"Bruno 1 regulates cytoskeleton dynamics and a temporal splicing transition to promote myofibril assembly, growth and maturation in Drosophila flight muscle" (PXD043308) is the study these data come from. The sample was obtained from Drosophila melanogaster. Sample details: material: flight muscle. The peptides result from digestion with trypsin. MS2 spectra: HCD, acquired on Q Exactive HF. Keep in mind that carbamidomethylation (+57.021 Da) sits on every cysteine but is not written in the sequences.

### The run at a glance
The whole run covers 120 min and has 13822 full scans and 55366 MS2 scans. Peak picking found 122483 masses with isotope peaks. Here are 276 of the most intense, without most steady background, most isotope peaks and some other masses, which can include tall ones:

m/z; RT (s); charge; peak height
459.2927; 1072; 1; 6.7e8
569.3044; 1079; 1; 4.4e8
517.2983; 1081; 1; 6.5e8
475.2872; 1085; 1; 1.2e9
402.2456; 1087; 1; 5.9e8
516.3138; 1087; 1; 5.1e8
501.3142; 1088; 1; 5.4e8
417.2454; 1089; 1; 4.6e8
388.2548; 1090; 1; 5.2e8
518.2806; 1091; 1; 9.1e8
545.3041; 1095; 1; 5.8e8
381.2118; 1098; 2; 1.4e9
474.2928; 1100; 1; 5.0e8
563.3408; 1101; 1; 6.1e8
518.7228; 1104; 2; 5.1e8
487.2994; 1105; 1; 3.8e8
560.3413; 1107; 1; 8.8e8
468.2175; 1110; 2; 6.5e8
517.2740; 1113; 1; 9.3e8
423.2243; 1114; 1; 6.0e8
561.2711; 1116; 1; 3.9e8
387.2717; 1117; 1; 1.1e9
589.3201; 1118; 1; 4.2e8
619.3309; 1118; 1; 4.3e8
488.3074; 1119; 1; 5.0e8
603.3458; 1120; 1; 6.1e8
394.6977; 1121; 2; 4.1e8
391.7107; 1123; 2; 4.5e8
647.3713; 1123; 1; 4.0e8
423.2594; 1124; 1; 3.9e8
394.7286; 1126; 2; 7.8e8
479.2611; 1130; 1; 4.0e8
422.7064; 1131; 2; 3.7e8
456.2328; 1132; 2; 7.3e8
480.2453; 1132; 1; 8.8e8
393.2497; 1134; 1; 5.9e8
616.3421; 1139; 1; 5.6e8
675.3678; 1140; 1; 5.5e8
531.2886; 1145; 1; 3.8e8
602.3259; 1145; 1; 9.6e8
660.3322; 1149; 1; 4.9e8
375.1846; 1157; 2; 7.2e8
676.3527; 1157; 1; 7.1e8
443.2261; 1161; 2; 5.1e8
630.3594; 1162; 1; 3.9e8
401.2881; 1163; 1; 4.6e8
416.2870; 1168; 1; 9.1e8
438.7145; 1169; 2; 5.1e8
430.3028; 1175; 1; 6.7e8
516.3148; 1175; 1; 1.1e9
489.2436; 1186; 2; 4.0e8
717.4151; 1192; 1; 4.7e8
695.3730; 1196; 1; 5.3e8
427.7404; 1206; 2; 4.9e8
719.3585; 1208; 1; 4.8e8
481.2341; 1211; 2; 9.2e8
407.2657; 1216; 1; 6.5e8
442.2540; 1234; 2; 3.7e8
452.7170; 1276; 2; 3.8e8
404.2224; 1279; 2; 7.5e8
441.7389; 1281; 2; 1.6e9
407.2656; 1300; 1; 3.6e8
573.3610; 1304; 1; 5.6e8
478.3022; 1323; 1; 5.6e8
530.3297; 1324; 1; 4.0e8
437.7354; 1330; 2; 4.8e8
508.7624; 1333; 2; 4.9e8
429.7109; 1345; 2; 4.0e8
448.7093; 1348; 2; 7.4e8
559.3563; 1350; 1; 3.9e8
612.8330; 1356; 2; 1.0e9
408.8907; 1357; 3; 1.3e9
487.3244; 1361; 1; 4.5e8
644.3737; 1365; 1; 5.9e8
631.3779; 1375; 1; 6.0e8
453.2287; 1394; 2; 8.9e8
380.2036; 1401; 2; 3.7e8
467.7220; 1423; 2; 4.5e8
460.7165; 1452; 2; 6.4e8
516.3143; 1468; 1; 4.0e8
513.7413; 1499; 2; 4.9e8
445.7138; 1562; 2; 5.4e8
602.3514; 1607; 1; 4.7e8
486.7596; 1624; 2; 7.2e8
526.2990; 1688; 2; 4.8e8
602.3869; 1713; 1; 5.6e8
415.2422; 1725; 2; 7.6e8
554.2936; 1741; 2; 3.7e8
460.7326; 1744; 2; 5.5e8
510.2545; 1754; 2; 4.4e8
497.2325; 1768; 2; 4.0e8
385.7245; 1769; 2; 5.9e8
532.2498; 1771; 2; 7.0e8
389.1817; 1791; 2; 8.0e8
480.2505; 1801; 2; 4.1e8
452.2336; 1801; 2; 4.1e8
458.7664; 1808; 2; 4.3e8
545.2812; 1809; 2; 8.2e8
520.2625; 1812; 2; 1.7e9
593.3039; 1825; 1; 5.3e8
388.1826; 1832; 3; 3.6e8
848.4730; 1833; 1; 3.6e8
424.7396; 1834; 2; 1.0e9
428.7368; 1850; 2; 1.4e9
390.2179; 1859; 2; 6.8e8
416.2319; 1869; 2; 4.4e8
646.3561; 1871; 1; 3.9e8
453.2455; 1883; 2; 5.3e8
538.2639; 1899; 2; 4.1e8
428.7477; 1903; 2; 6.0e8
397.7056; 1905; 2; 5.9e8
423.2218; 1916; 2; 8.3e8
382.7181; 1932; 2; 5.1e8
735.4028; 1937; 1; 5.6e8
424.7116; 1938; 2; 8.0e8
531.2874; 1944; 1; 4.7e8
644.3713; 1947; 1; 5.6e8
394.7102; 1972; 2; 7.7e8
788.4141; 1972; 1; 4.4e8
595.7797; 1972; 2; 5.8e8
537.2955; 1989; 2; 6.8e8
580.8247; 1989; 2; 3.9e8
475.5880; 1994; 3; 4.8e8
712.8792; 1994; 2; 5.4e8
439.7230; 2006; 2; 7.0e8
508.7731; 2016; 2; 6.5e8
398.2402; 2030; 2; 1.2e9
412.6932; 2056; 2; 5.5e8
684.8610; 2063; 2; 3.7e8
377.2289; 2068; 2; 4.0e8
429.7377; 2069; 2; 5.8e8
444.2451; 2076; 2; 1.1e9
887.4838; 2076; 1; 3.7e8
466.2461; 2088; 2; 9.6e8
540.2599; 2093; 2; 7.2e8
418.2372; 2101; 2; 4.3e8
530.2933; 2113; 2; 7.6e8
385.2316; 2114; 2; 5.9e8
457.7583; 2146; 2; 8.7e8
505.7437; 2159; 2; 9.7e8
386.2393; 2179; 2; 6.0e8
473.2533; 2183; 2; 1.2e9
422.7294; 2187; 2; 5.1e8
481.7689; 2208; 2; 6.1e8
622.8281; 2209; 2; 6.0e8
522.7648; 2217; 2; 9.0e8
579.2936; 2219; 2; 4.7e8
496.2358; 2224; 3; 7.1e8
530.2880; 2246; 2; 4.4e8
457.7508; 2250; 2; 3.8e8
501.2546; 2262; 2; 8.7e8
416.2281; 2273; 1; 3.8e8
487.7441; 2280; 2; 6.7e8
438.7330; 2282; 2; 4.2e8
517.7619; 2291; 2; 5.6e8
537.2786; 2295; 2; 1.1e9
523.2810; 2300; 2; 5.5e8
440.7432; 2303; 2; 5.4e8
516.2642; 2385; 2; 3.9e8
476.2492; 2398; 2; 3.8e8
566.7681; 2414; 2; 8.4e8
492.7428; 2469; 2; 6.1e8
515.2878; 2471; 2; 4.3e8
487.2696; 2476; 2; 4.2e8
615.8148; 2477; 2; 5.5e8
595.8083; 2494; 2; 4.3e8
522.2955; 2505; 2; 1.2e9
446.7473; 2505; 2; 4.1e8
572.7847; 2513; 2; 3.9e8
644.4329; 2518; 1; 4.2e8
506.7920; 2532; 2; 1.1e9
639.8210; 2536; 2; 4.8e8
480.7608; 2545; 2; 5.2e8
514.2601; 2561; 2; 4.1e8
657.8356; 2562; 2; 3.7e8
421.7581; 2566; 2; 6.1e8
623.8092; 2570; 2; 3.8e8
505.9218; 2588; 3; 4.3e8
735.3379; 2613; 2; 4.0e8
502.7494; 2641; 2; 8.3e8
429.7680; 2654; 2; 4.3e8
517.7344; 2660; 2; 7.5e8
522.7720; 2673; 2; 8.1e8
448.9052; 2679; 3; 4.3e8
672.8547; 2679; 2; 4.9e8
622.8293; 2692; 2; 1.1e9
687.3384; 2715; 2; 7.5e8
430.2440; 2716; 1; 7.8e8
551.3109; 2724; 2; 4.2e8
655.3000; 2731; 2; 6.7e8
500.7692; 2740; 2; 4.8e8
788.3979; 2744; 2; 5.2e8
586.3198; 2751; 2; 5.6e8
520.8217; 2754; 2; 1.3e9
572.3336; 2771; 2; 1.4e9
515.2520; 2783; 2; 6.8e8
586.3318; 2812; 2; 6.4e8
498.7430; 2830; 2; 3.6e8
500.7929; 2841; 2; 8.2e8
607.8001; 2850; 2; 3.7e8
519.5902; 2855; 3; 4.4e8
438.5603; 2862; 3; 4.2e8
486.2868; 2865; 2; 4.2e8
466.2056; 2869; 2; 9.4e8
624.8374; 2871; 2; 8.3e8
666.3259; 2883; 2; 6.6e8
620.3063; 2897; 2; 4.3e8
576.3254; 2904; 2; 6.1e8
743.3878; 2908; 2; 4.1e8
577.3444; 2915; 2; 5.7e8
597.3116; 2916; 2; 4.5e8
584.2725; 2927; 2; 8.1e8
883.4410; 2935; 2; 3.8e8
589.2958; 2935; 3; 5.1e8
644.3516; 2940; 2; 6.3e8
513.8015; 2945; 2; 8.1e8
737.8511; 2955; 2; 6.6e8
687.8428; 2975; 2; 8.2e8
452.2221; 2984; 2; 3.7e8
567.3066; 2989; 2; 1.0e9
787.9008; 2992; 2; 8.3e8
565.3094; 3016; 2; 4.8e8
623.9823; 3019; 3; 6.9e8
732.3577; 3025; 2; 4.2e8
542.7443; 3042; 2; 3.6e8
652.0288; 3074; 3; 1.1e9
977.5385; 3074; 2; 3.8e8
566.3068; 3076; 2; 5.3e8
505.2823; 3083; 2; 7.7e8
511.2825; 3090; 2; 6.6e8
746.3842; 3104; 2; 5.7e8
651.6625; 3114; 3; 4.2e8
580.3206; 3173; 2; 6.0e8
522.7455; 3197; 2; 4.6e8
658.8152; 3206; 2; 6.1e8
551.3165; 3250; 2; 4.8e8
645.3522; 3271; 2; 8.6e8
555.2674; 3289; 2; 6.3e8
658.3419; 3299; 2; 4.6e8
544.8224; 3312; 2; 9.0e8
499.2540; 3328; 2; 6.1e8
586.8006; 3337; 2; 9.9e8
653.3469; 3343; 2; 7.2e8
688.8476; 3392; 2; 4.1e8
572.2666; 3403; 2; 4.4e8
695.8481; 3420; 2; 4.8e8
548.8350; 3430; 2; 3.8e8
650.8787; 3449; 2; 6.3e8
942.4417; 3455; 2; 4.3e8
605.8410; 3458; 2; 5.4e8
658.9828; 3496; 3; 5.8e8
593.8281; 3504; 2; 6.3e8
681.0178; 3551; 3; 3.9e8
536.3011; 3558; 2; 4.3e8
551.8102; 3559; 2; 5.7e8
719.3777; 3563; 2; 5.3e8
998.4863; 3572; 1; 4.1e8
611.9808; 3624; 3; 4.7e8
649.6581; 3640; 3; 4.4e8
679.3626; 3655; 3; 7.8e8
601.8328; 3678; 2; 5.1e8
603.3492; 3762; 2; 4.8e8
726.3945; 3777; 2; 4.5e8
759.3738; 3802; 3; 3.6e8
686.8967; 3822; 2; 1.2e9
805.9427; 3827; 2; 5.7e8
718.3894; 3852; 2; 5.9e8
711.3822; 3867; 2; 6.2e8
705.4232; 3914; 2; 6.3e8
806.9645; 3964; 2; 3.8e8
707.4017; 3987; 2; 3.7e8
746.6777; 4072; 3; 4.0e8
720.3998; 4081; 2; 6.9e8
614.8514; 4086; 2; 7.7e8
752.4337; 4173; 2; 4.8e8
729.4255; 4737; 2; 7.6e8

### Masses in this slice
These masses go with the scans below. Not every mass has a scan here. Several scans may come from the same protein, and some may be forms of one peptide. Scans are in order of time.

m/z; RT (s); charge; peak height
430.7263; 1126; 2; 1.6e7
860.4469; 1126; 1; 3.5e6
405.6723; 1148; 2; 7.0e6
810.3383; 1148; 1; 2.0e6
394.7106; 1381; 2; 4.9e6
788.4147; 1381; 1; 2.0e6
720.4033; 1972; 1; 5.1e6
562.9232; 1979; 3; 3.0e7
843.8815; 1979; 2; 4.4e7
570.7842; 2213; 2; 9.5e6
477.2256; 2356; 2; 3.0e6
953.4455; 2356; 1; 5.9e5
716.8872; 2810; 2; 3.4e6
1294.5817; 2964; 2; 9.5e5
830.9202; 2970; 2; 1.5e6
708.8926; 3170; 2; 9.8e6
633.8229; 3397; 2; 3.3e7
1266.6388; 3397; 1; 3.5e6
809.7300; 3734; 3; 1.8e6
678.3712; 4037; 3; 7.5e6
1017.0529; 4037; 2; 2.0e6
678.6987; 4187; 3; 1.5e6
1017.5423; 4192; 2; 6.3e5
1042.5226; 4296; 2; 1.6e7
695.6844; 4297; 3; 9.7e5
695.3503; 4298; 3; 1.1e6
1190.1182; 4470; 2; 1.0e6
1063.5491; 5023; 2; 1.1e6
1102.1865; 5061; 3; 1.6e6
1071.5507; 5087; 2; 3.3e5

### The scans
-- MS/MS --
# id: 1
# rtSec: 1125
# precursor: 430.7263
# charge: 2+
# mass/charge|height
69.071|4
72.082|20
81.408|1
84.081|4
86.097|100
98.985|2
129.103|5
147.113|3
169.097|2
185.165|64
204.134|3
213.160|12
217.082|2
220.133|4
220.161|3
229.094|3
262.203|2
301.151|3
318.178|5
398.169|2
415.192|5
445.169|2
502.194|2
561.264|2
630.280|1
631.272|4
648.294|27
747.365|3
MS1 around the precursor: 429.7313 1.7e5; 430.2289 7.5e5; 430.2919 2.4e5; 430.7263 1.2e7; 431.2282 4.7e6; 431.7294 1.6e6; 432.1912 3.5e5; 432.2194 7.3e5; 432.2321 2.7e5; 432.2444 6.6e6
Suggested sequence: IVSENNGK
Confidence in the match: near certain, 99%
Source protein: Bent, isoform I (bt, L0MN91)
Fragment matches:
- 72.082: Imm-V
- 84.081: Imm-K-NH3
- 86.097: Imm-L/I
- 129.103: y(1)-H2O
- 147.113: y(1)
- 185.165: a(2)
- 204.134: y(2)
- 213.160: b(2)
- 217.082: int SE
- 229.094: int NN
- 301.151: y(3)-NH3
- 318.178: y(3)
- 415.192: y(4)-NH3
- 445.169: int SENN
- 561.264: y(5)
- 630.280: y(6)-H2O
- 631.272: y(6)-NH3
- 648.294: y(6)
- 747.365: y(7)

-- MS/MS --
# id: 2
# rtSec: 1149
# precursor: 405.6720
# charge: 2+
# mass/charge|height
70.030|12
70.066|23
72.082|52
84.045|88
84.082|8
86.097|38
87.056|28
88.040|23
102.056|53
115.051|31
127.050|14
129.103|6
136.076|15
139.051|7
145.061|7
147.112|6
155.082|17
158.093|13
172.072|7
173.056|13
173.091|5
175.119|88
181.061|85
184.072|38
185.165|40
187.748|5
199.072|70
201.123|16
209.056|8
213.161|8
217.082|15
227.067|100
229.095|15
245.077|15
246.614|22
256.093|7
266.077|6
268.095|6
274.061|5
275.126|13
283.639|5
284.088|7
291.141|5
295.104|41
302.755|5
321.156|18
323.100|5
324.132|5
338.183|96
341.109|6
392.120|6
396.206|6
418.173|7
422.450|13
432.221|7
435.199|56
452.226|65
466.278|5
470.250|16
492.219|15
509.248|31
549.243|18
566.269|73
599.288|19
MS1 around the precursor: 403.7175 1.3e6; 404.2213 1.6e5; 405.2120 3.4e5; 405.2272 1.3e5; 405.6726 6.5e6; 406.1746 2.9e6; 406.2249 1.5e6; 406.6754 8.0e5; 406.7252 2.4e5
Suggested sequence: EDGGNYR
Confidence in the match: near certain, 99%
Source protein: Bent, isoform I (bt, L0MN91)
Fragment matches:
- 84.045: Imm-E-H2O
- 87.056: Imm-N
- 88.040: Imm-D
- 102.056: a(1)
- 115.051: int GG
- 136.076: Imm-Y
- 145.061: int DG-CO
- 158.093: y(1)-NH3
- 172.072: int GN
- 173.056: int DG
- 175.119: y(1)
- 217.082: a(2)
- 227.067: b(2)-H2O
- 229.095: int GGN
- 245.077: b(2)
- 246.614: y(4)-NH3++
- 275.126: y(5)-NH3++
- 283.639: y(5)++
- 284.088: b(3)-H2O
- 321.156: y(2)-NH3
- 338.183: y(2)
- 341.109: b(4)-H2O
- 435.199: y(3)-NH3
- 452.226: y(3)
- 492.219: y(4)-NH3
- 509.248: y(4)
- 549.243: y(5)-NH3
- 566.269: y(5)

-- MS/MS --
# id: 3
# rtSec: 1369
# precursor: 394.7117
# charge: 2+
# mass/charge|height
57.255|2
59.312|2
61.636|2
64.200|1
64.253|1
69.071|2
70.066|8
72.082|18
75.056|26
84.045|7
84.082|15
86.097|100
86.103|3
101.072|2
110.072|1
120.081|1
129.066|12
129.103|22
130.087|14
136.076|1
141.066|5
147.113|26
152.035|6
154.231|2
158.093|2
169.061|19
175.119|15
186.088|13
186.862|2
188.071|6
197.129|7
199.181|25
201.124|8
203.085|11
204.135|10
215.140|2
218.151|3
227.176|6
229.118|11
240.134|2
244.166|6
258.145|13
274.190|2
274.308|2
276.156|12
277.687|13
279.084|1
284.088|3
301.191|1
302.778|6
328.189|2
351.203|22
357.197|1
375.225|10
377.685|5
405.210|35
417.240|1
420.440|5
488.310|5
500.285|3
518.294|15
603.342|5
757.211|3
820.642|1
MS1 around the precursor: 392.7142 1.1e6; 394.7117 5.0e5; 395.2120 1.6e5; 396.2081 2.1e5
Suggested sequence: GQDLVEK
Confidence in the match: near certain, 99%
Source protein: Bent, isoform I (bt, L0MN91)
Fragment matches:
- 72.082: Imm-V
- 84.045: Imm-E-H2O
- 84.082: Imm-K-NH3
- 86.097: Imm-L/I
- 101.072: Imm-Q
- 129.103: y(1)-H2O
- 130.087: y(1)-NH3
- 147.113: y(1)
- 158.093: a(2)
- 169.061: b(2)-NH3
- 186.088: b(2)
- 201.124: int DL-CO
- 229.118: int DL
- 258.145: y(2)-H2O
- 276.156: y(2)
- 284.088: b(3)-NH3
- 328.189: int DLV
- 357.197: y(6)-H2O++
- 375.225: y(3)
- 488.310: y(4)
- 603.342: y(5)

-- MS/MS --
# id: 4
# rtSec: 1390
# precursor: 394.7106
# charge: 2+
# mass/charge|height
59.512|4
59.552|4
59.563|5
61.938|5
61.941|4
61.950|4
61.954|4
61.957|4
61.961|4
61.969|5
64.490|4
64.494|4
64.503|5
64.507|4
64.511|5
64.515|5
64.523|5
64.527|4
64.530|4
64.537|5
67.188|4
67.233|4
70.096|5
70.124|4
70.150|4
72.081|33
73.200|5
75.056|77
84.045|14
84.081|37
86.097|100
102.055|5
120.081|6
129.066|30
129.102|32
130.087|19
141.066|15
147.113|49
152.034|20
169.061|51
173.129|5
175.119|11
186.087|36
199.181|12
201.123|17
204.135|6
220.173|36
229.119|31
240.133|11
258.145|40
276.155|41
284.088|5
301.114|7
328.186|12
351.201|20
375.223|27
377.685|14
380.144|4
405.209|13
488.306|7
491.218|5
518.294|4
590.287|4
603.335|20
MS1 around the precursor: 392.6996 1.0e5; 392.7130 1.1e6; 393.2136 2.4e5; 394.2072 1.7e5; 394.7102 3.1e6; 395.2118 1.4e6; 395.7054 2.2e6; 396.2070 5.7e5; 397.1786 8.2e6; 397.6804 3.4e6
The same precursor as scan 3 and at about the same time. Shared peaks include that scan's b(2), y(1), y(2), y(3), y(4) and y(5).
Suggested sequence: GQDLVEK
Confidence in the match: near certain, 99%
Source protein: Bent, isoform I (bt, L0MN91)
Fragment matches:
- 72.081: Imm-V
- 84.045: Imm-E-H2O
- 84.081: Imm-K-NH3
- 86.097: Imm-L/I
- 102.055: Imm-E
- 129.102: y(1)-H2O
- 130.087: y(1)-NH3
- 147.113: y(1)
- 169.061: b(2)-NH3
- 186.087: b(2)
- 201.123: int DL-CO
- 229.119: int DL
- 258.145: y(2)-H2O
- 276.155: y(2)
- 284.088: b(3)-NH3
- 301.114: b(3)
- 328.186: int DLV
- 375.223: y(3)
- 488.306: y(4)
- 603.335: y(5)

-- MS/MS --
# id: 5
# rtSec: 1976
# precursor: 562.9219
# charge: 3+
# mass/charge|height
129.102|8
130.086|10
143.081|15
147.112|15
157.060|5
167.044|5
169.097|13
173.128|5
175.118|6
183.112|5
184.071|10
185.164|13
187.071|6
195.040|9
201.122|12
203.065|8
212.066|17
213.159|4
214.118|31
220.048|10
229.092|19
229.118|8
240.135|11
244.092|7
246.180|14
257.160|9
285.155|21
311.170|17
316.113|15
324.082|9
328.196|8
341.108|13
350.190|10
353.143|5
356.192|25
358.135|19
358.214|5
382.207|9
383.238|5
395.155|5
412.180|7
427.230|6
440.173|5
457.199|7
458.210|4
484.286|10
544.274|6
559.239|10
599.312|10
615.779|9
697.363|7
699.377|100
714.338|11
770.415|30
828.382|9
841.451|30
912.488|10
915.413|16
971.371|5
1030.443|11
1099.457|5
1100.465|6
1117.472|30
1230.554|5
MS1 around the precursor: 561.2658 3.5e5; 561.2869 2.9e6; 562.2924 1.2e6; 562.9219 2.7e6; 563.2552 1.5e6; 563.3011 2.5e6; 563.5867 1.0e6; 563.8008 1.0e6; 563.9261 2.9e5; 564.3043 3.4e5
Suggested sequence: NNEVISDSNDDTHVK
Confidence in the match: near certain, 99%
Source protein: a variant or close relative of Bent, isoform I (bt, L0MN91)
Fragment matches:
- 129.102: y(1)-H2O
- 130.086: y(1)-NH3
- 147.112: y(1)
- 212.066: b(2)-NH3
- 229.092: b(2)
- 246.180: y(2)
- 341.108: b(3)-NH3
- 358.135: b(3)
- 383.238: y(3)
- 440.173: b(4)-NH3
- 457.199: b(4)
- 458.210: y(8)++
- 484.286: y(4)
- 559.239: y(10)++
- 599.312: y(5)
- 615.779: y(11)++
- 714.338: y(6)
- 828.382: y(7)
- 915.413: y(8)
- 1030.443: y(9)
- 1099.457: y(10)-H2O
- 1100.465: y(10)-H2O isotope
- 1117.472: y(10)
- 1230.554: y(11)

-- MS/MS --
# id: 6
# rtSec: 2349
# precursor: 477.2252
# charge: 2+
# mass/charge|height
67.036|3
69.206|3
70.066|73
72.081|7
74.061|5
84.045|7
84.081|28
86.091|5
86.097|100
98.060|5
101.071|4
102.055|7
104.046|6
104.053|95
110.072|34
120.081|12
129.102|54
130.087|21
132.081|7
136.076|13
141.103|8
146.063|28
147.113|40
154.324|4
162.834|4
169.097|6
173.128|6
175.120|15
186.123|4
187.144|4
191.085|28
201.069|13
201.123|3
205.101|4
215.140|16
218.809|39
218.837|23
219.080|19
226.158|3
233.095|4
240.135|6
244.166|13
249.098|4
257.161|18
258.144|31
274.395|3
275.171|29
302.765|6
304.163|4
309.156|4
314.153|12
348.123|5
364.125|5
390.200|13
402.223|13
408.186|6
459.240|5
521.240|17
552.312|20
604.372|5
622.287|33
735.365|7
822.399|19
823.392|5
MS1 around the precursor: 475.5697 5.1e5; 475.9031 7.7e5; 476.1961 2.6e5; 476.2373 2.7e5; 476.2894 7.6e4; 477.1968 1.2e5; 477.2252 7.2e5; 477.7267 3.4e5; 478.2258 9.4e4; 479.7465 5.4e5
Suggested sequence: MSLTMDQK
Confidence in the match: near certain, 99%
Source protein: Bent, isoform I (bt, L0MN91)
Fragment matches:
- 74.061: Imm-T
- 84.045: Imm-Q-NH3
- 84.081: Imm-K-NH3
- 86.097: Imm-L/I
- 101.071: Imm-Q
- 104.053: Imm-M
- 129.102: y(1)-H2O
- 130.087: y(1)-NH3
- 147.113: y(1)
- 173.128: int SL-CO
- 187.144: int LT-CO
- 191.085: a(2)
- 201.069: b(2)-H2O
- 201.123: int SL
- 205.101: int TM-CO
- 215.140: int LT
- 219.080: b(2)
- 233.095: int TM
- 257.161: y(2)-H2O
- 258.144: y(2)-NH3
- 275.171: y(2)
- 314.153: b(3)-H2O
- 348.123: int TMD
- 390.200: y(3)
- 521.240: y(4)
- 622.287: y(5)
- 735.365: y(6)
- 822.399: y(7)

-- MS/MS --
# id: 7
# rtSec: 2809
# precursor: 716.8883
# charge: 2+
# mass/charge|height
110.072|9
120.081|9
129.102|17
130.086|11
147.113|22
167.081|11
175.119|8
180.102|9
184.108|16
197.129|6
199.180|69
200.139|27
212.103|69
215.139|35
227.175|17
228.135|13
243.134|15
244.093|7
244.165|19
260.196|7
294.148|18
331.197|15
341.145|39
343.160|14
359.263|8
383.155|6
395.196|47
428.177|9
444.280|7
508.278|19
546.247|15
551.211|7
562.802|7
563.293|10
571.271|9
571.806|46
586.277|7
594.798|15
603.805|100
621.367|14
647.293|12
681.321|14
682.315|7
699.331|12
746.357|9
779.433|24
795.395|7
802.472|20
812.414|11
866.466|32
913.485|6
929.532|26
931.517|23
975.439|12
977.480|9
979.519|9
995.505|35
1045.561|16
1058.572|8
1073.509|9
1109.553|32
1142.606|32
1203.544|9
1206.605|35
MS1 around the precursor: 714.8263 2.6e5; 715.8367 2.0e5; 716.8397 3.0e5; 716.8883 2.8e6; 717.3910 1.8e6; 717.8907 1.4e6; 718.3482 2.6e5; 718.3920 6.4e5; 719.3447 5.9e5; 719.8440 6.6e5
Suggested sequence: IIPNESGTLITM[+15.9949]K
Confidence in the match: near certain, 99%
Source protein: Bent, isoform I (bt, L0MN91)
Fragment matches:
- 129.102: y(1)-H2O
- 130.086: y(1)-NH3
- 147.113: y(1)
- 184.108: int PN-CO
- 197.129: int TL-H2O
- 199.180: a(2)
- 212.103: int PN
- 215.139: int TL
- 227.175: b(2)
- 244.093: int NE
- 294.148: y(2)
- 331.197: y(3)-CH4SO
- 341.145: int PNE
- 395.196: y(3)
- 428.177: int PNES
- 444.280: y(4)-CH4SO
- 508.278: y(4)
- 571.806: y(11)-CH4SO++
- 594.798: y(11)-H2O++
- 603.805: y(11)++
- 621.367: y(5)
- 779.433: y(7)
- 795.395: b(8)-NH3
- 802.472: y(8)-CH4SO
- 812.414: b(8)
- 866.466: y(8)
- 995.505: y(9)
- 1109.553: y(10)
- 1142.606: y(11)-CH4SO
- 1206.605: y(11)

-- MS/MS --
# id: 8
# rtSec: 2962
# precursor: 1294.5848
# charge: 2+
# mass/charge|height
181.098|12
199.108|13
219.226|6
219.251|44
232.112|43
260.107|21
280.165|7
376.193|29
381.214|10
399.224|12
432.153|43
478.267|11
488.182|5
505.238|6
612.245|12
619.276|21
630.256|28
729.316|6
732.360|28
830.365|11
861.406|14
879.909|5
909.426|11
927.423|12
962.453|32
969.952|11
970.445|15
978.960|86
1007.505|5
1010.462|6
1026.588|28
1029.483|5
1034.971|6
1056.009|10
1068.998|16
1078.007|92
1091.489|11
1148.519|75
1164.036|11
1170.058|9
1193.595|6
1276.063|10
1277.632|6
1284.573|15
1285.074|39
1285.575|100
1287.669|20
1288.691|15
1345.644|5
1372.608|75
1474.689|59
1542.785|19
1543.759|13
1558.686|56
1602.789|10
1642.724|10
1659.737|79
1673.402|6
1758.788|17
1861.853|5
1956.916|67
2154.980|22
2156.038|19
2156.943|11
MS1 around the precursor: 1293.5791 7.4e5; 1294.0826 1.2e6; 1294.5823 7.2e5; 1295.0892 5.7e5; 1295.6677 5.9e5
Suggested sequence: CVGDPTPTVTWSHGETELNESNR isolated at M+2
Confidence in the match: near certain, 99%
Source protein: Bent, isoform I (bt, L0MN91)
Fragment matches:
- 181.098: int PT-H2O
- 199.108: int PT
- 232.112: a(2)
- 260.107: b(2)
- 376.193: y(3)
- 399.224: int TPTV
- 432.153: b(4)
- 505.238: y(4)
- 612.245: b(6)-H2O
- 619.276: y(5)
- 630.256: b(6)
- 732.360: y(6)
- 830.365: y(14)++
- 861.406: y(7)
- 879.909: y(15)++
- 909.426: b(9)-H2O
- 927.423: b(9)
- 962.453: y(8)
- 969.952: y(17)-H2O++
- 970.445: y(17)-NH3++
- 978.960: y(17)++
- 1010.462: b(10)-H2O
- 1029.483: y(18)++
- 1068.998: y(19)-H2O++
- 1078.007: y(19)++
- 1091.489: y(9)
- 1148.519: y(10)
- 1164.036: y(21)++
- 1284.573: p-H2O++
- 1285.074: p-NH3++
- 1285.575: y(11)
- 1372.608: y(12)
- 1558.686: y(13)
- 1642.724: y(14)-NH3
- 1659.737: y(14)
- 1758.788: y(15)
- 1956.916: y(17)
- 2154.980: y(19)

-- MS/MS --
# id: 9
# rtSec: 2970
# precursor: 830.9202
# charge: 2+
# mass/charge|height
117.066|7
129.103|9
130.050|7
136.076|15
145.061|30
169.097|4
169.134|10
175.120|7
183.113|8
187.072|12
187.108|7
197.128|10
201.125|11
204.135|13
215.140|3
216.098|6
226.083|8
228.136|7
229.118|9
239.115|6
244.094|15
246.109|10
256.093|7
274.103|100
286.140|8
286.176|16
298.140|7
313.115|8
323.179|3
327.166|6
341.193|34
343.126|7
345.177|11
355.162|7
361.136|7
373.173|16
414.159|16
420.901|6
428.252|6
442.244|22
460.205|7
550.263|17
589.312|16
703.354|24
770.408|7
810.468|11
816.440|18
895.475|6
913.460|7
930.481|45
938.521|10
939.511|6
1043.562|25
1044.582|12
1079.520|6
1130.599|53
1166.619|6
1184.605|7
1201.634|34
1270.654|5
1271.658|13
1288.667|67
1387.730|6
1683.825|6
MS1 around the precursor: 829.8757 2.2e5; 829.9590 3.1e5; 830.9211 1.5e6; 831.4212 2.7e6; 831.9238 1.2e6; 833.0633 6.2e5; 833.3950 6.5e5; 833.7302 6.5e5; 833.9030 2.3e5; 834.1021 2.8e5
Suggested sequence: SGEVSASINLNFTHGK
Confidence in the match: near certain, 99%
Source protein: Bent, isoform I (bt, L0MN91)
Fragment matches:
- 117.066: a(2)
- 129.103: y(1)-H2O
- 145.061: b(2)
- 183.113: int SI-H2O
- 187.072: int GE
- 187.108: y(2)-NH3
- 201.125: int SI
- 204.135: y(2)
- 228.136: int IN
- 229.118: int EV
- 239.115: int TH
- 246.109: a(3)
- 256.093: b(3)-H2O
- 274.103: b(3)
- 286.140: int GEV
- 341.193: y(3)
- 345.177: a(4)
- 355.162: b(4)-H2O
- 373.173: b(4)
- 428.252: int SINL
- 442.244: y(4)
- 460.205: b(5)
- 589.312: y(5)
- 703.354: y(6)
- 816.440: y(7)
- 913.460: y(8)-NH3
- 930.481: y(8)
- 1043.562: y(9)
- 1130.599: y(10)
- 1184.605: y(11)-NH3
- 1201.634: y(11)
- 1270.654: y(12)-H2O
- 1288.667: y(12)
- 1387.730: y(13)

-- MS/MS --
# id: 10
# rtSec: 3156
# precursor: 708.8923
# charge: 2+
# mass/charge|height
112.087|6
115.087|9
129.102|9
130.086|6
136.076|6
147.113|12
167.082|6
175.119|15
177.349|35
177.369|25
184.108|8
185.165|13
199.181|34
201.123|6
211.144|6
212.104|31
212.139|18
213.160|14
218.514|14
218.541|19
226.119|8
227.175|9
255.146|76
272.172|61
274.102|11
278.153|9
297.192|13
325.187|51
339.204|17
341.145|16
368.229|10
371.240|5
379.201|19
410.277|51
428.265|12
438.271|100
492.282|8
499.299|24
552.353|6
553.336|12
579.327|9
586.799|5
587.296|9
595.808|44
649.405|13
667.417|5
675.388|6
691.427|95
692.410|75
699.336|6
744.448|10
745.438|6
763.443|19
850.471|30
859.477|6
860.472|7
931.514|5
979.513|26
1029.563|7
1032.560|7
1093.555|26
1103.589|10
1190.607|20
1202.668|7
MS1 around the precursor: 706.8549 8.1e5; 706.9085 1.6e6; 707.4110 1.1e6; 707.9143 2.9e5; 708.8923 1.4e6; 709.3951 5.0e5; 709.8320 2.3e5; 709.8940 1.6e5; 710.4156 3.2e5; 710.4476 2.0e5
Compared with scan 7, the neutral mass is about 15.99 Da lighter. Shared peaks include that scan's b(2) and y(1). Moved by the same mass: that scan's y(2) to 278.153, y(3) to 379.201, y(4) to 492.282, y(7) to 763.443, y(8) to 850.471.
Suggested sequence: IIPNESGTLITMK
Confidence in the match: near certain, 99%
Source protein: Bent, isoform I (bt, L0MN91)
Fragment matches:
- 129.102: y(1)-H2O
- 130.086: y(1)-NH3
- 147.113: y(1)
- 199.181: a(2)
- 227.175: b(2)
- 274.102: int ESG
- 278.153: y(2)
- 325.187: int IPN
- 341.145: int PNE
- 379.201: y(3)
- 410.277: a(4)
- 438.271: b(4)
- 492.282: y(4)
- 586.799: y(11)-H2O++
- 587.296: y(11)-NH3++
- 595.808: y(11)++
- 763.443: y(7)
- 850.471: y(8)
- 979.513: y(9)
- 1093.555: y(10)
- 1190.607: y(11)

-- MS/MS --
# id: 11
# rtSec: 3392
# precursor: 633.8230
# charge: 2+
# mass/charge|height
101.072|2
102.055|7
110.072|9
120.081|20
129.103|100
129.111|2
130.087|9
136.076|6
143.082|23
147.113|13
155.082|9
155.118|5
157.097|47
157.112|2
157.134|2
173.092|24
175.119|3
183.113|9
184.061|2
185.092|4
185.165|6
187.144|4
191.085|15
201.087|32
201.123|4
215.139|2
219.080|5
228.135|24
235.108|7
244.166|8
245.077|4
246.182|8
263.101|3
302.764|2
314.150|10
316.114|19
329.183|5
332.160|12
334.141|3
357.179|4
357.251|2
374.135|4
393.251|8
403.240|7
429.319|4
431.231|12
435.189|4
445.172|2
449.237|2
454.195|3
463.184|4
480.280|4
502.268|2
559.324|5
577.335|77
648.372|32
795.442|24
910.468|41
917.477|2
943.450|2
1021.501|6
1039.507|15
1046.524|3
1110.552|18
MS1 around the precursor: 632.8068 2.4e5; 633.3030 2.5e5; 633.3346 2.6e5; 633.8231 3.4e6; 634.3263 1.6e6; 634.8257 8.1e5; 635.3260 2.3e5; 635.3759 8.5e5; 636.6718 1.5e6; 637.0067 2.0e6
Suggested sequence: GVAEDFAPSFVK
Confidence in the match: near certain, 99%
Source protein: Bent, isoform I (bt, L0MN91)
Fragment matches:
- 102.055: Imm-E
- 120.081: Imm-F
- 129.103: a(2)
- 130.087: y(1)-NH3
- 147.113: y(1)
- 157.097: b(2)
- 173.092: int AE-CO
- 185.092: int PS
- 201.087: int AE
- 228.135: b(3)
- 235.108: int SF
- 245.077: int ED
- 246.182: y(2)
- 263.101: int DF
- 314.150: int PSF-H2O
- 316.114: int AED
- 329.183: a(4)
- 332.160: int PSF
- 334.141: int DFA
- 357.179: b(4)
- 393.251: y(3)
- 431.231: int PSFV
- 454.195: b(5)-H2O
- 463.184: int AEDF
- 480.280: y(4)
- 559.324: y(5)-H2O
- 577.335: y(5)
- 648.372: y(6)
- 795.442: y(7)
- 910.468: y(8)
- 1021.501: y(9)-H2O
- 1039.507: y(9)
- 1110.552: y(10)

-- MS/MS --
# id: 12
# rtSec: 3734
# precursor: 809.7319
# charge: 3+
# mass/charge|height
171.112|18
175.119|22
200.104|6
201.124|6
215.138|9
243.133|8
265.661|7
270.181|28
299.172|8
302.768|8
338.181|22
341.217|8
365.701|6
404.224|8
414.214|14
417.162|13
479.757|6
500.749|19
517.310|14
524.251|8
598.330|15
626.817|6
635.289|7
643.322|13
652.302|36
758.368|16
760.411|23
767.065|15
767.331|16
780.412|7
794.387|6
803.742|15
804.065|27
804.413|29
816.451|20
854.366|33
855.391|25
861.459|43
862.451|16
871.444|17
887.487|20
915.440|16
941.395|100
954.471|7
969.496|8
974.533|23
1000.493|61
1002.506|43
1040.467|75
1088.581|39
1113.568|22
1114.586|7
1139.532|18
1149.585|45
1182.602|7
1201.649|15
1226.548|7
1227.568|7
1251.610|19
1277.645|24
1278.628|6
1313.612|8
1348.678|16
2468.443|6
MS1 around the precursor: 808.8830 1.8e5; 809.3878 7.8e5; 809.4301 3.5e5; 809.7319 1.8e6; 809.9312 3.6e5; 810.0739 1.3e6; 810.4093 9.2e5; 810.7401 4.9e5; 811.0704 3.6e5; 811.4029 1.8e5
Suggested sequence: LYHIACLEISSVVSSDQGEYR isolated at M+1
Confidence in the match: near certain, 99%
Source protein: Bent, isoform I (bt, L0MN91)
Fragment matches:
- 175.119: y(1)
- 201.124: int IS
- 215.138: int LE-CO
- 243.133: int LE
- 338.181: y(2)
- 414.214: b(3)
- 500.749: b(8)++
- 524.251: y(4)
- 598.330: b(5)
- 635.289: y(5)-NH3
- 652.302: y(5)
- 758.368: b(6)
- 767.331: y(6)
- 854.366: y(7)
- 871.444: b(7)
- 941.395: y(8)
- 1000.493: b(8)
- 1040.467: y(9)
- 1113.568: b(9)
- 1139.532: y(10)
- 1182.602: b(10)-H2O
- 1226.548: y(11)
- 1313.612: y(12)

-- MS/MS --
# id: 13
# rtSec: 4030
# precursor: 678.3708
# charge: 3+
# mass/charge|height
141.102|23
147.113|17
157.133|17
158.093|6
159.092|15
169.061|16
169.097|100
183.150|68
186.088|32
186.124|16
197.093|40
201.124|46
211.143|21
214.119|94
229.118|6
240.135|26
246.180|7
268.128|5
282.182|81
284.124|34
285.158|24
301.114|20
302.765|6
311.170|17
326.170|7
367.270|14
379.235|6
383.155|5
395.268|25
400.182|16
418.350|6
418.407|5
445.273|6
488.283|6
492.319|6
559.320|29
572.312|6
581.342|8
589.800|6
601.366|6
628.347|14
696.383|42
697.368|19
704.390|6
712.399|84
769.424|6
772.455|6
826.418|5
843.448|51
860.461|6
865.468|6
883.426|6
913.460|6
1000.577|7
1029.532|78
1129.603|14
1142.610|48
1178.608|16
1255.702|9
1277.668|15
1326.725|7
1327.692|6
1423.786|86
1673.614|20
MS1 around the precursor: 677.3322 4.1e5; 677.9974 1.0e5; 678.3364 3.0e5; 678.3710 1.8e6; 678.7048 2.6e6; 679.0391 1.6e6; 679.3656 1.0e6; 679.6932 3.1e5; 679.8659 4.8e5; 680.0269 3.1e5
Suggested sequence: VNADPIPAIIWFHNGAAVK
Confidence in the match: near certain, 99%
Source protein: Bent, isoform I (bt, L0MN91)
Fragment matches:
- 141.102: int PA-CO
- 147.113: y(1)
- 158.093: int NA-CO
- 159.092: Imm-W
- 169.097: int PA
- 183.150: int PI-CO
- 186.088: int NA
- 186.124: a(2)
- 197.093: b(2)-NH3
- 211.143: int PI
- 214.119: b(2)
- 246.180: y(2)
- 268.128: b(3)-NH3
- 282.182: int IPA
- 284.124: int ADP
- 285.158: b(3)
- 301.114: int NAD
- 326.170: int DPI
- 379.235: int PIPA
- 383.155: b(4)-NH3
- 395.268: int IPAI
- 400.182: b(4)
- 445.273: y(5)
- 492.319: int PIPAI
- 559.320: y(6)
- 581.342: int PAIIW
- 628.347: y(11)++
- 696.383: y(7)
- 712.399: y(13)++
- 826.418: y(8)-NH3
- 843.448: y(8)
- 1029.532: y(9)
- 1142.610: y(10)
- 1255.702: y(11)
- 1326.725: y(12)
- 1423.786: y(13)

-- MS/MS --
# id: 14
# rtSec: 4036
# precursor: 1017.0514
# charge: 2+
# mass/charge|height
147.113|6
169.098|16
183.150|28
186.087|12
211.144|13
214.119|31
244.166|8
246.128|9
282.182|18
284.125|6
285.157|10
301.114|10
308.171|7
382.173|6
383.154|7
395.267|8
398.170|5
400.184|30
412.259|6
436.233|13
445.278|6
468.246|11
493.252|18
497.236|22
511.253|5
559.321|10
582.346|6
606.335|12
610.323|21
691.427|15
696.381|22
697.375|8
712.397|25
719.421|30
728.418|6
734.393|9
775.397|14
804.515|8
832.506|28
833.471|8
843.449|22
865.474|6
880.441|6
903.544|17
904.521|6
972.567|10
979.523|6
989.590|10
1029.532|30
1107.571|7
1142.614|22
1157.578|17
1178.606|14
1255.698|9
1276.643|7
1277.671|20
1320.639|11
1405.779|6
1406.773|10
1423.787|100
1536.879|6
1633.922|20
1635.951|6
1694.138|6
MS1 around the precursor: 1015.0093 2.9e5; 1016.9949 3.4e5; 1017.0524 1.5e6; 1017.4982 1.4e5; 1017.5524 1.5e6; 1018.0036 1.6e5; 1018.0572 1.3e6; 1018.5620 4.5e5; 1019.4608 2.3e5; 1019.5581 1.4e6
The same neutral mass as scan 13, in a different charge state and at about the same time. Recurring here: scan 13's y(6), y(7), y(8), y(9), y(10), y(11), y(13) and y(13)++.
Suggested sequence: VNADPIPAIIWFHNGAAVK
Confidence in the match: near certain, 99%
Source protein: Bent, isoform I (bt, L0MN91)
Fragment matches:
- 147.113: y(1)
- 169.098: int PA
- 183.150: int PI-CO
- 186.087: int NA
- 211.144: int PI
- 214.119: b(2)
- 282.182: int IPA
- 284.125: int ADP
- 285.157: b(3)
- 301.114: int NAD
- 382.173: b(4)-H2O
- 383.154: b(4)-NH3
- 395.267: int IPAI
- 398.170: int NADP
- 400.184: b(4)
- 445.278: y(5)
- 497.236: b(5)
- 559.321: y(6)
- 610.323: b(6)
- 696.381: y(7)
- 712.397: y(13)++
- 728.418: int PAIIWF
- 843.449: y(8)
- 1029.532: y(9)
- 1142.614: y(10)
- 1255.698: y(11)
- 1406.773: y(13)-NH3
- 1423.787: y(13)
- 1536.879: y(14)
- 1633.922: y(15)

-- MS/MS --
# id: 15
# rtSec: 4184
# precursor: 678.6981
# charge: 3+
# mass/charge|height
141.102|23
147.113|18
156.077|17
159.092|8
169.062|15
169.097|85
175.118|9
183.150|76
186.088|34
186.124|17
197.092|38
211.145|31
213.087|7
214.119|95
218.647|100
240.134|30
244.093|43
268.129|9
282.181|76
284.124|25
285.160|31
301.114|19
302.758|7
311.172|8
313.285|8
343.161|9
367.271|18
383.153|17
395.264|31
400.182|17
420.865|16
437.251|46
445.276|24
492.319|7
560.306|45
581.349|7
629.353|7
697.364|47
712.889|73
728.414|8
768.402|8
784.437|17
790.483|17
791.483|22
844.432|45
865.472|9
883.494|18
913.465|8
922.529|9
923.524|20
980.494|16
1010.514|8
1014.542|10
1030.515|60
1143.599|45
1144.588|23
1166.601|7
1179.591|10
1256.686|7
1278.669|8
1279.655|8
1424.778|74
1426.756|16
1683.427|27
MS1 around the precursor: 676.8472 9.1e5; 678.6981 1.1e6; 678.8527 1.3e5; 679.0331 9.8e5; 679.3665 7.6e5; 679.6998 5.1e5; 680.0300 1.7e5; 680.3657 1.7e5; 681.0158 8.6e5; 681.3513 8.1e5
Relative to scan 13, the neutral mass is about 0.98 Da heavier. Recurring here: that scan's b(2), b(3), b(4), y(1) and y(5). Shifted by that mass: scan 13's y(6) to 560.306, y(7) to 697.364, y(8) to 844.432, y(9) to 1030.515, y(10) to 1143.599.
Suggested sequence: VNADPIPAIIWFHN[+0.9840]GAAVK
Confidence in the match: near certain, 98%
Source protein: Bent, isoform I (bt, L0MN91)
Fragment matches:
- 147.113: y(1)
- 159.092: Imm-W
- 186.124: a(2)
- 197.092: b(2)-NH3
- 214.119: b(2)
- 244.093: int N[+0.9840]GA
- 268.129: b(3)-NH3
- 282.181: int IPA
- 284.124: int ADP
- 285.160: b(3)
- 301.114: int NAD
- 383.153: b(4)-NH3
- 395.264: int IPAI
- 400.182: b(4)
- 445.276: y(5)
- 492.319: int PIPAI
- 560.306: y(6)
- 581.349: int PAIIW
- 697.364: y(7)
- 712.889: y(13)++
- 728.414: int PAIIWF
- 844.432: y(8)
- 1030.515: y(9)
- 1143.599: y(10)
- 1256.686: y(11)
- 1424.778: y(13)

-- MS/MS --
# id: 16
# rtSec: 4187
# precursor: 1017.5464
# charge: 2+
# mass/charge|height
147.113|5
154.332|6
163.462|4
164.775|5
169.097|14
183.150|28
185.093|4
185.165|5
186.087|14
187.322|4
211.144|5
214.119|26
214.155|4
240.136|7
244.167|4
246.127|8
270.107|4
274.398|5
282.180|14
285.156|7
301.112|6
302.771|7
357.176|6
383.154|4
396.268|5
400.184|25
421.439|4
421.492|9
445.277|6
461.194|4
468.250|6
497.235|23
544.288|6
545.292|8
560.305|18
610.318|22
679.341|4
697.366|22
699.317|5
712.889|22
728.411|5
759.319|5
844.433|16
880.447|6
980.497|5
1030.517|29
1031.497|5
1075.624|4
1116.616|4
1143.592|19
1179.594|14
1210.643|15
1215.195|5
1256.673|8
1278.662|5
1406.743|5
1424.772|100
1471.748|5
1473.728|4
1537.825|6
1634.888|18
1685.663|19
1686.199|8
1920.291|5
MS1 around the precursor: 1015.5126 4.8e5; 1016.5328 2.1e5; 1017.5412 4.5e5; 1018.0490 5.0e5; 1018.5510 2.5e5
Same neutral mass as scan 15, in a different charge state and at about the same time. The peaks in common include scan 15's y(6), y(7), y(8), y(9), y(10), y(11), y(13) and y(13)++.
Suggested sequence: VNADPIPAIIWFHN[+0.9840]GAAVK
Confidence in the match: near certain, 99%
Source protein: Bent, isoform I (bt, L0MN91)
Fragment matches:
- 147.113: y(1)
- 169.097: int PA
- 183.150: int PI-CO
- 186.087: int NA
- 211.144: int PI
- 214.119: b(2)
- 282.180: int IPA
- 285.156: b(3)
- 301.112: int NAD
- 383.154: b(4)-NH3
- 400.184: b(4)
- 445.277: y(5)
- 497.235: b(5)
- 560.305: y(6)
- 610.318: b(6)
- 697.366: y(7)
- 712.889: y(13)++
- 728.411: int PAIIWF
- 844.433: y(8)
- 1030.517: y(9)
- 1143.592: y(10)
- 1256.673: y(11)
- 1424.772: y(13)
- 1634.888: y(15)

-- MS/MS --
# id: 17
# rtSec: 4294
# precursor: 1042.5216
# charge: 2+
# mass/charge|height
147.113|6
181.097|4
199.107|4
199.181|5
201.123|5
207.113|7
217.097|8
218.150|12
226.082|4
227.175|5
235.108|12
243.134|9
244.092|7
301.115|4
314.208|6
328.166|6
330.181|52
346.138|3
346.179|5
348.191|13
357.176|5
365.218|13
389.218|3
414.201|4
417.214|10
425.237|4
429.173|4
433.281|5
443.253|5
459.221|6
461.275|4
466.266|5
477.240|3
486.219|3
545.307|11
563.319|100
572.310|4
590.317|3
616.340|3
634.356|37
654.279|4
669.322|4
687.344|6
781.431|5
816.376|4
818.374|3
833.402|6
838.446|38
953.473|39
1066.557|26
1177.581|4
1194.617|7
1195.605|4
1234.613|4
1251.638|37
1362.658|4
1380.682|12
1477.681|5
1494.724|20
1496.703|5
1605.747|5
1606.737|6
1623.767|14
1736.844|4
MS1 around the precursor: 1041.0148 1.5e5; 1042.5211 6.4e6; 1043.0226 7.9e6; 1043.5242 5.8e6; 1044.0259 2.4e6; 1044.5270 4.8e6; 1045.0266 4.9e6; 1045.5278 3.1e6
Suggested sequence: FSLLENEGQIDGFAPTFAK
Confidence in the match: near certain, 99%
Source protein: Bent, isoform I (bt, L0MN91)
Fragment matches:
- 147.113: y(1)
- 181.097: int PT-H2O
- 199.107: int PT
- 199.181: int LL-CO
- 201.123: y(2)-NH3
- 207.113: a(2)
- 217.097: b(2)-H2O
- 218.150: y(2)
- 226.082: int EN-H2O
- 227.175: int LL
- 235.108: b(2)
- 243.134: int LE
- 244.092: int EN
- 301.115: int NEG
- 314.208: int SLL
- 328.166: int PTF-H2O
- 330.181: b(3)-H2O
- 346.179: int PTF
- 348.191: b(3)
- 357.176: int LEN
- 365.218: y(3)
- 414.201: int GQID
- 417.214: int FAPT
- 429.173: int NEGQ
- 433.281: a(4)
- 443.253: int SLLE
- 461.275: b(4)
- 466.266: y(4)
- 477.240: y(9)++
- 486.219: int LENE
- 545.307: y(5)-H2O
- 563.319: y(5)
- 572.310: b(5)-H2O
- 590.317: b(5)
- 616.340: y(6)-H2O
- 634.356: y(6)
- 781.431: y(7)
- 816.376: b(7)-NH3
- 833.402: b(7)
- 838.446: y(8)
- 953.473: y(9)
- 1066.557: y(10)
- 1177.581: y(11)-NH3
- 1194.617: y(11)
- 1234.613: y(12)-NH3
- 1251.638: y(12)
- 1362.658: y(13)-H2O
- 1380.682: y(13)
- 1494.724: y(14)
- 1605.747: y(15)-H2O
- 1606.737: y(15)-NH3
- 1623.767: y(15)
- 1736.844: y(16)

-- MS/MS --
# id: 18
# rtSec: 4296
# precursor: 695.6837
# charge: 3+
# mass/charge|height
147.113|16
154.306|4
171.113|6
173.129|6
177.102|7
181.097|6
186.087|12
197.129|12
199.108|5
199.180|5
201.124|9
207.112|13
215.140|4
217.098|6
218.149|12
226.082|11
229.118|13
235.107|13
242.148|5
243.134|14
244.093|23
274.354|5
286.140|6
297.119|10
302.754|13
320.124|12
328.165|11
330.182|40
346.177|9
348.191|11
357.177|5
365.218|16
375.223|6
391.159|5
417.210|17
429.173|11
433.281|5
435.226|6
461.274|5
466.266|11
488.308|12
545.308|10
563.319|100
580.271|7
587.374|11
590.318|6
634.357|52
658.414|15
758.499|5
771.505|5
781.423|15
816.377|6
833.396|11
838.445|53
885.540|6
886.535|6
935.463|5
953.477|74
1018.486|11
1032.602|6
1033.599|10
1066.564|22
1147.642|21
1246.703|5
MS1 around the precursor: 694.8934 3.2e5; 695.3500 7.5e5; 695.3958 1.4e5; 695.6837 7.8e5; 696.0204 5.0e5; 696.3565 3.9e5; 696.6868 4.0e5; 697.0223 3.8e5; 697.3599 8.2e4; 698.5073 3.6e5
Suggested sequence: FSLLENEGQIDGFAPTFAK isolated at M+1
Confidence in the match: near certain, 99%
Source protein: Bent, isoform I (bt, L0MN91)
Fragment matches:
- 147.113: y(1)
- 171.113: int PT-CO
- 181.097: int PT-H2O
- 186.087: int GQ
- 199.108: int PT
- 201.124: y(2)-NH3
- 207.112: a(2)
- 215.140: int LE-CO
- 217.098: b(2)-H2O
- 218.149: y(2)
- 226.082: int EN-H2O
- 229.118: int ID
- 235.107: b(2)
- 242.148: int QI
- 243.134: int LE
- 244.093: int EN
- 286.140: int IDG
- 320.124: int DGF
- 328.165: int PTF-H2O
- 330.182: b(3)-H2O
- 346.177: int PTF
- 348.191: b(3)
- 357.177: int LEN
- 365.218: y(3)
- 391.159: int DGFA
- 417.210: int FAPT
- 429.173: int NEGQ
- 433.281: a(4)
- 461.274: b(4)
- 466.266: y(4)
- 545.308: y(5)-H2O
- 563.319: y(5)
- 590.318: b(5)
- 634.357: y(6)
- 781.423: y(7)
- 816.377: b(7)-NH3
- 833.396: b(7)
- 838.445: y(8)
- 935.463: y(9)-H2O
- 953.477: y(9)
- 1018.486: b(9)
- 1066.564: y(10)

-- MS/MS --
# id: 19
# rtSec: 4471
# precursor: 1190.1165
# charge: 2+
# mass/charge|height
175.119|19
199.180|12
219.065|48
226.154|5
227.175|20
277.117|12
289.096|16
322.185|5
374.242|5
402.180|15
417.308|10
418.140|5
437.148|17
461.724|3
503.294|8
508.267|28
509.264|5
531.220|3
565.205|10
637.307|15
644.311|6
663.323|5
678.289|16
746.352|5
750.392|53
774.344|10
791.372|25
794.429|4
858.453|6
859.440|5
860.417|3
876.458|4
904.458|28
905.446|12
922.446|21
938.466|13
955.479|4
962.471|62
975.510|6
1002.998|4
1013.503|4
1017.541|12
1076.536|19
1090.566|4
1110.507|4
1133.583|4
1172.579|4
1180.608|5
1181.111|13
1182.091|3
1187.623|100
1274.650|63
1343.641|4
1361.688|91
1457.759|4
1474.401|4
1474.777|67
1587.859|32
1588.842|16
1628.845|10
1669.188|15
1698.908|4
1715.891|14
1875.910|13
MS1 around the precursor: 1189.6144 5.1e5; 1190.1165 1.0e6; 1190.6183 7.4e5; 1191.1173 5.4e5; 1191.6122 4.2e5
Suggested sequence: LIFECQLLSSPKPDIEWFR isolated at M+1
Confidence in the match: near certain, 99%
Source protein: Bent, isoform I (bt, L0MN91)
Fragment matches:
- 175.119: y(1)
- 199.180: a(2)
- 226.154: int PK
- 227.175: b(2)
- 277.117: int FE
- 289.096: int CQ
- 322.185: y(2)
- 374.242: b(3)
- 402.180: int CQL
- 418.140: int ECQ
- 437.148: int FEC
- 503.294: b(4)
- 508.267: y(3)
- 531.220: int ECQL
- 565.205: int FECQ
- 637.307: y(4)
- 663.323: b(5)
- 750.392: y(5)
- 774.344: b(6)-NH3
- 791.372: b(6)
- 794.429: y(13)++
- 858.453: y(14)++
- 876.458: a(7)
- 904.458: b(7)
- 938.466: y(15)++
- 962.471: y(7)
- 1002.998: y(16)++
- 1017.541: b(8)
- 1076.536: y(17)++
- 1090.566: y(8)
- 1180.608: p-H2O++
- 1181.111: p-NH3++
- 1187.623: y(9)
- 1274.650: y(10)
- 1361.688: y(11)
- 1457.759: y(12)-NH3
- 1474.777: y(12)
- 1587.859: y(13)
- 1628.845: b(14)
- 1698.908: y(14)-NH3
- 1715.891: y(14)
- 1875.910: y(15)

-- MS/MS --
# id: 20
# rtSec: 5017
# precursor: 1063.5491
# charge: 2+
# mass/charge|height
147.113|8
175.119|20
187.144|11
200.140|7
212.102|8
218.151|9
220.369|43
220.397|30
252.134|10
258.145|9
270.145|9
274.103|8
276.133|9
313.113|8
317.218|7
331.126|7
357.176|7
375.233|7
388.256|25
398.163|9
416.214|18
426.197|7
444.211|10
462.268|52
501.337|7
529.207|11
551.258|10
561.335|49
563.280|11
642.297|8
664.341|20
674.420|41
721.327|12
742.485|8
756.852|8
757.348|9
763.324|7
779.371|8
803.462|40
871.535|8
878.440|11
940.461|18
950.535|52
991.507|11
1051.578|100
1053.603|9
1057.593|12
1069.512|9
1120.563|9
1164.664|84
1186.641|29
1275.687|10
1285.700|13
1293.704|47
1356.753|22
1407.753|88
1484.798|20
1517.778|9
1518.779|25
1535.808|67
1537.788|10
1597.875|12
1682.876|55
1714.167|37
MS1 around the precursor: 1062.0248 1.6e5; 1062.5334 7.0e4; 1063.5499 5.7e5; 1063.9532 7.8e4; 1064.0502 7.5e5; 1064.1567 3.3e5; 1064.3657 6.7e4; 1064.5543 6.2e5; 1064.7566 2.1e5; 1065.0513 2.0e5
Suggested sequence: none found

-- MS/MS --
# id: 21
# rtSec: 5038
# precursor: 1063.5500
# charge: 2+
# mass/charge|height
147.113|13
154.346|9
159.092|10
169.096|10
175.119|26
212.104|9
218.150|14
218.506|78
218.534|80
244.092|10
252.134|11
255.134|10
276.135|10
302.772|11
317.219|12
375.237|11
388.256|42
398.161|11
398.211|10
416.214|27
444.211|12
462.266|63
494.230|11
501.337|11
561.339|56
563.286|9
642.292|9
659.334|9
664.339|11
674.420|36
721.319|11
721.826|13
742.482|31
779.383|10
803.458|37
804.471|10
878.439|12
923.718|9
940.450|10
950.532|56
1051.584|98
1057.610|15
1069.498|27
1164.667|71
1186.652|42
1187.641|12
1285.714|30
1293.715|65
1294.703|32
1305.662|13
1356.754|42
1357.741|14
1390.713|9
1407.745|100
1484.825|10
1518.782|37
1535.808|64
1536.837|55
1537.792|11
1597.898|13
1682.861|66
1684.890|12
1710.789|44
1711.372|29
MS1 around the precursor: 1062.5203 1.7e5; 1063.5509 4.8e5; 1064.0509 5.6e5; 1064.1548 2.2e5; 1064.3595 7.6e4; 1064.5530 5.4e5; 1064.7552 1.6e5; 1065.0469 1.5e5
Suggested sequence: no reliable match

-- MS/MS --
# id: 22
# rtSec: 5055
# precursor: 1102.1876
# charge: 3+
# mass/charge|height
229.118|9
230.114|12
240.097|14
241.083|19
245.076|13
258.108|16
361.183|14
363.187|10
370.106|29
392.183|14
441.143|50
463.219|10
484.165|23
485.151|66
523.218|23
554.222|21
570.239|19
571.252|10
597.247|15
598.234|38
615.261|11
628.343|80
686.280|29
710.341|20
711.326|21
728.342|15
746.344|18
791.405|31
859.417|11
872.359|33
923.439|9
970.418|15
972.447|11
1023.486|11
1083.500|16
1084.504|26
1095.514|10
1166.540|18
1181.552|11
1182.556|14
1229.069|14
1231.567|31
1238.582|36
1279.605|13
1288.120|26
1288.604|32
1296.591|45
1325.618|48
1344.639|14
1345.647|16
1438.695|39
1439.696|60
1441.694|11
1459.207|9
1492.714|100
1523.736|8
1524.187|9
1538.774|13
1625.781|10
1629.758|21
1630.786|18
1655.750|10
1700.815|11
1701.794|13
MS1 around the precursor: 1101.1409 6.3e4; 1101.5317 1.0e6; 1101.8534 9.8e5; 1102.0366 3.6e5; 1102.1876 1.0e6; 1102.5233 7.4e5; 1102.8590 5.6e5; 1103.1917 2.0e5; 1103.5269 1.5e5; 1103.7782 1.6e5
Suggested sequence: QEEDLLIMECVLEAHPVPDIVWYCSEK isolated at M+2
Confidence in the match: near certain, 99%
Source protein: Bent, isoform I (bt, L0MN91)
Fragment matches:
- 229.118: int DL
- 230.114: a(2)
- 240.097: b(2)-H2O
- 241.083: b(2)-NH3
- 245.076: int ED
- 258.108: b(2)
- 363.187: y(3)
- 484.165: b(4)-H2O
- 485.151: b(4)-NH3
- 523.218: y(4)
- 597.247: b(5)-H2O
- 598.234: b(5)-NH3
- 615.261: b(5)
- 686.280: y(5)
- 710.341: b(6)-H2O
- 711.326: b(6)-NH3
- 728.342: b(6)
- 872.359: y(6)
- 1083.500: b(9)-H2O
- 1084.504: y(8)
- 1095.514: p-H2O+++
- 1231.567: y(20)++
- 1279.605: y(21)-NH3++
- 1296.591: y(10)
- 1344.639: y(22)++
- 1492.714: y(12)
- 1629.758: y(13)
- 1655.750: b(14)-H2O
- 1700.815: y(14)

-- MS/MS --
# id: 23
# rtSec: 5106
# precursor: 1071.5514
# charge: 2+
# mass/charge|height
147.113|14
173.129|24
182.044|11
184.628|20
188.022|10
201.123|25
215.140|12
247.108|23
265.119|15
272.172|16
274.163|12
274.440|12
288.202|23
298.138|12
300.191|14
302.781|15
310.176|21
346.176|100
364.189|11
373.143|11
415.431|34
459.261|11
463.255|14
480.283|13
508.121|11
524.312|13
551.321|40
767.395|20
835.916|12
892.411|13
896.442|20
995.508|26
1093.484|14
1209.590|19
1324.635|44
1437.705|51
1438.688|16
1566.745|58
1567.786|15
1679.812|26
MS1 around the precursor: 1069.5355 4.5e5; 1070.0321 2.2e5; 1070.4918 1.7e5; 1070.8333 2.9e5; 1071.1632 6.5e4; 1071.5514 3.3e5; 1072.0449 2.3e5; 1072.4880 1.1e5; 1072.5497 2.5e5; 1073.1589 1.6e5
Suggested sequence: YTVVLELDDVVETDAGLYK
Confidence in the match: near certain, 99%
Source protein: Bent, isoform I (bt, L0MN91)
Fragment matches:
- 147.113: y(1)
- 173.129: int TV-CO
- 201.123: int TV
- 247.108: b(2)-H2O
- 265.119: b(2)
- 300.191: int TVV
- 310.176: y(2)
- 346.176: b(3)-H2O
- 364.189: b(3)
- 463.255: b(4)
- 480.283: y(4)
- 551.321: y(5)
- 767.395: y(7)
- 896.442: y(8)
- 995.508: y(9)
- 1209.590: y(11)
- 1324.635: y(12)
- 1437.705: y(13)
- 1566.745: y(14)

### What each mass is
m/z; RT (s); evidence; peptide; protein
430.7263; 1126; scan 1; IVSENNGK; Bent, isoform I (L0MN91)
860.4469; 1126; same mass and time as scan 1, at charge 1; IVSENNGK; Bent, isoform I (L0MN91)
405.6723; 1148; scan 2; EDGGNYR; Bent, isoform I (L0MN91)
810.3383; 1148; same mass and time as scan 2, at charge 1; EDGGNYR; Bent, isoform I (L0MN91)
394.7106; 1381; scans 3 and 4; GQDLVEK; Bent, isoform I (L0MN91)
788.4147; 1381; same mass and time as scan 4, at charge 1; GQDLVEK; Bent, isoform I (L0MN91)
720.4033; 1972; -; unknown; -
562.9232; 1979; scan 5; NNEVISDSNDDTHVK; a variant or close relative of Bent, isoform I (L0MN91)
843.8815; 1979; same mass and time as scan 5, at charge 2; NNEVISDSNDDTHVK; a variant or close relative of Bent, isoform I (L0MN91)
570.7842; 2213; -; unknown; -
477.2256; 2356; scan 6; MSLTMDQK; Bent, isoform I (L0MN91)
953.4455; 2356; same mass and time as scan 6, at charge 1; MSLTMDQK; Bent, isoform I (L0MN91)
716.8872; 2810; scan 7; IIPNESGTLITM[+15.9949]K; Bent, isoform I (L0MN91)
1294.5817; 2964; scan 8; CVGDPTPTVTWSHGETELNESNR isolated at M+2; Bent, isoform I (L0MN91)
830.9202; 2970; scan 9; SGEVSASINLNFTHGK; Bent, isoform I (L0MN91)
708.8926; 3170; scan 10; IIPNESGTLITMK; Bent, isoform I (L0MN91)
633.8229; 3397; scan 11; GVAEDFAPSFVK; Bent, isoform I (L0MN91)
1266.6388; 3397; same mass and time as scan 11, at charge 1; GVAEDFAPSFVK; Bent, isoform I (L0MN91)
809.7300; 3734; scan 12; LYHIACLEISSVVSSDQGEYR isolated at M+1; Bent, isoform I (L0MN91)
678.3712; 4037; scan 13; VNADPIPAIIWFHNGAAVK; Bent, isoform I (L0MN91)
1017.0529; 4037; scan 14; VNADPIPAIIWFHNGAAVK; Bent, isoform I (L0MN91)
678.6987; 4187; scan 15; VNADPIPAIIWFHN[+0.9840]GAAVK; Bent, isoform I (L0MN91)
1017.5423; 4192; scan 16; VNADPIPAIIWFHN[+0.9840]GAAVK; Bent, isoform I (L0MN91)
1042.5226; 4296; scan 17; FSLLENEGQIDGFAPTFAK; Bent, isoform I (L0MN91)
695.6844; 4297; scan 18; FSLLENEGQIDGFAPTFAK isolated at M+1; Bent, isoform I (L0MN91)
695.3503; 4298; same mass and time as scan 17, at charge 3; FSLLENEGQIDGFAPTFAK; Bent, isoform I (L0MN91)
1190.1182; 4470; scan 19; LIFECQLLSSPKPDIEWFR isolated at M+1; Bent, isoform I (L0MN91)
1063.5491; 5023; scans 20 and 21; unknown; -
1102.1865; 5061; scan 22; QEEDLLIMECVLEAHPVPDIVWYCSEK isolated at M+2; Bent, isoform I (L0MN91)
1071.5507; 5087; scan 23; YTVVLELDDVVETDAGLYK; Bent, isoform I (L0MN91)

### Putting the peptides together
- Scans 1, 2, 3, 4, 5, 6, 7, 8, 9, 10, 11, 12, 13, 14, 15, 16, 17, 18, 19, 22 and 23: 15 peptides of Bent, isoform I (bt, L0MN91) or of its close relatives.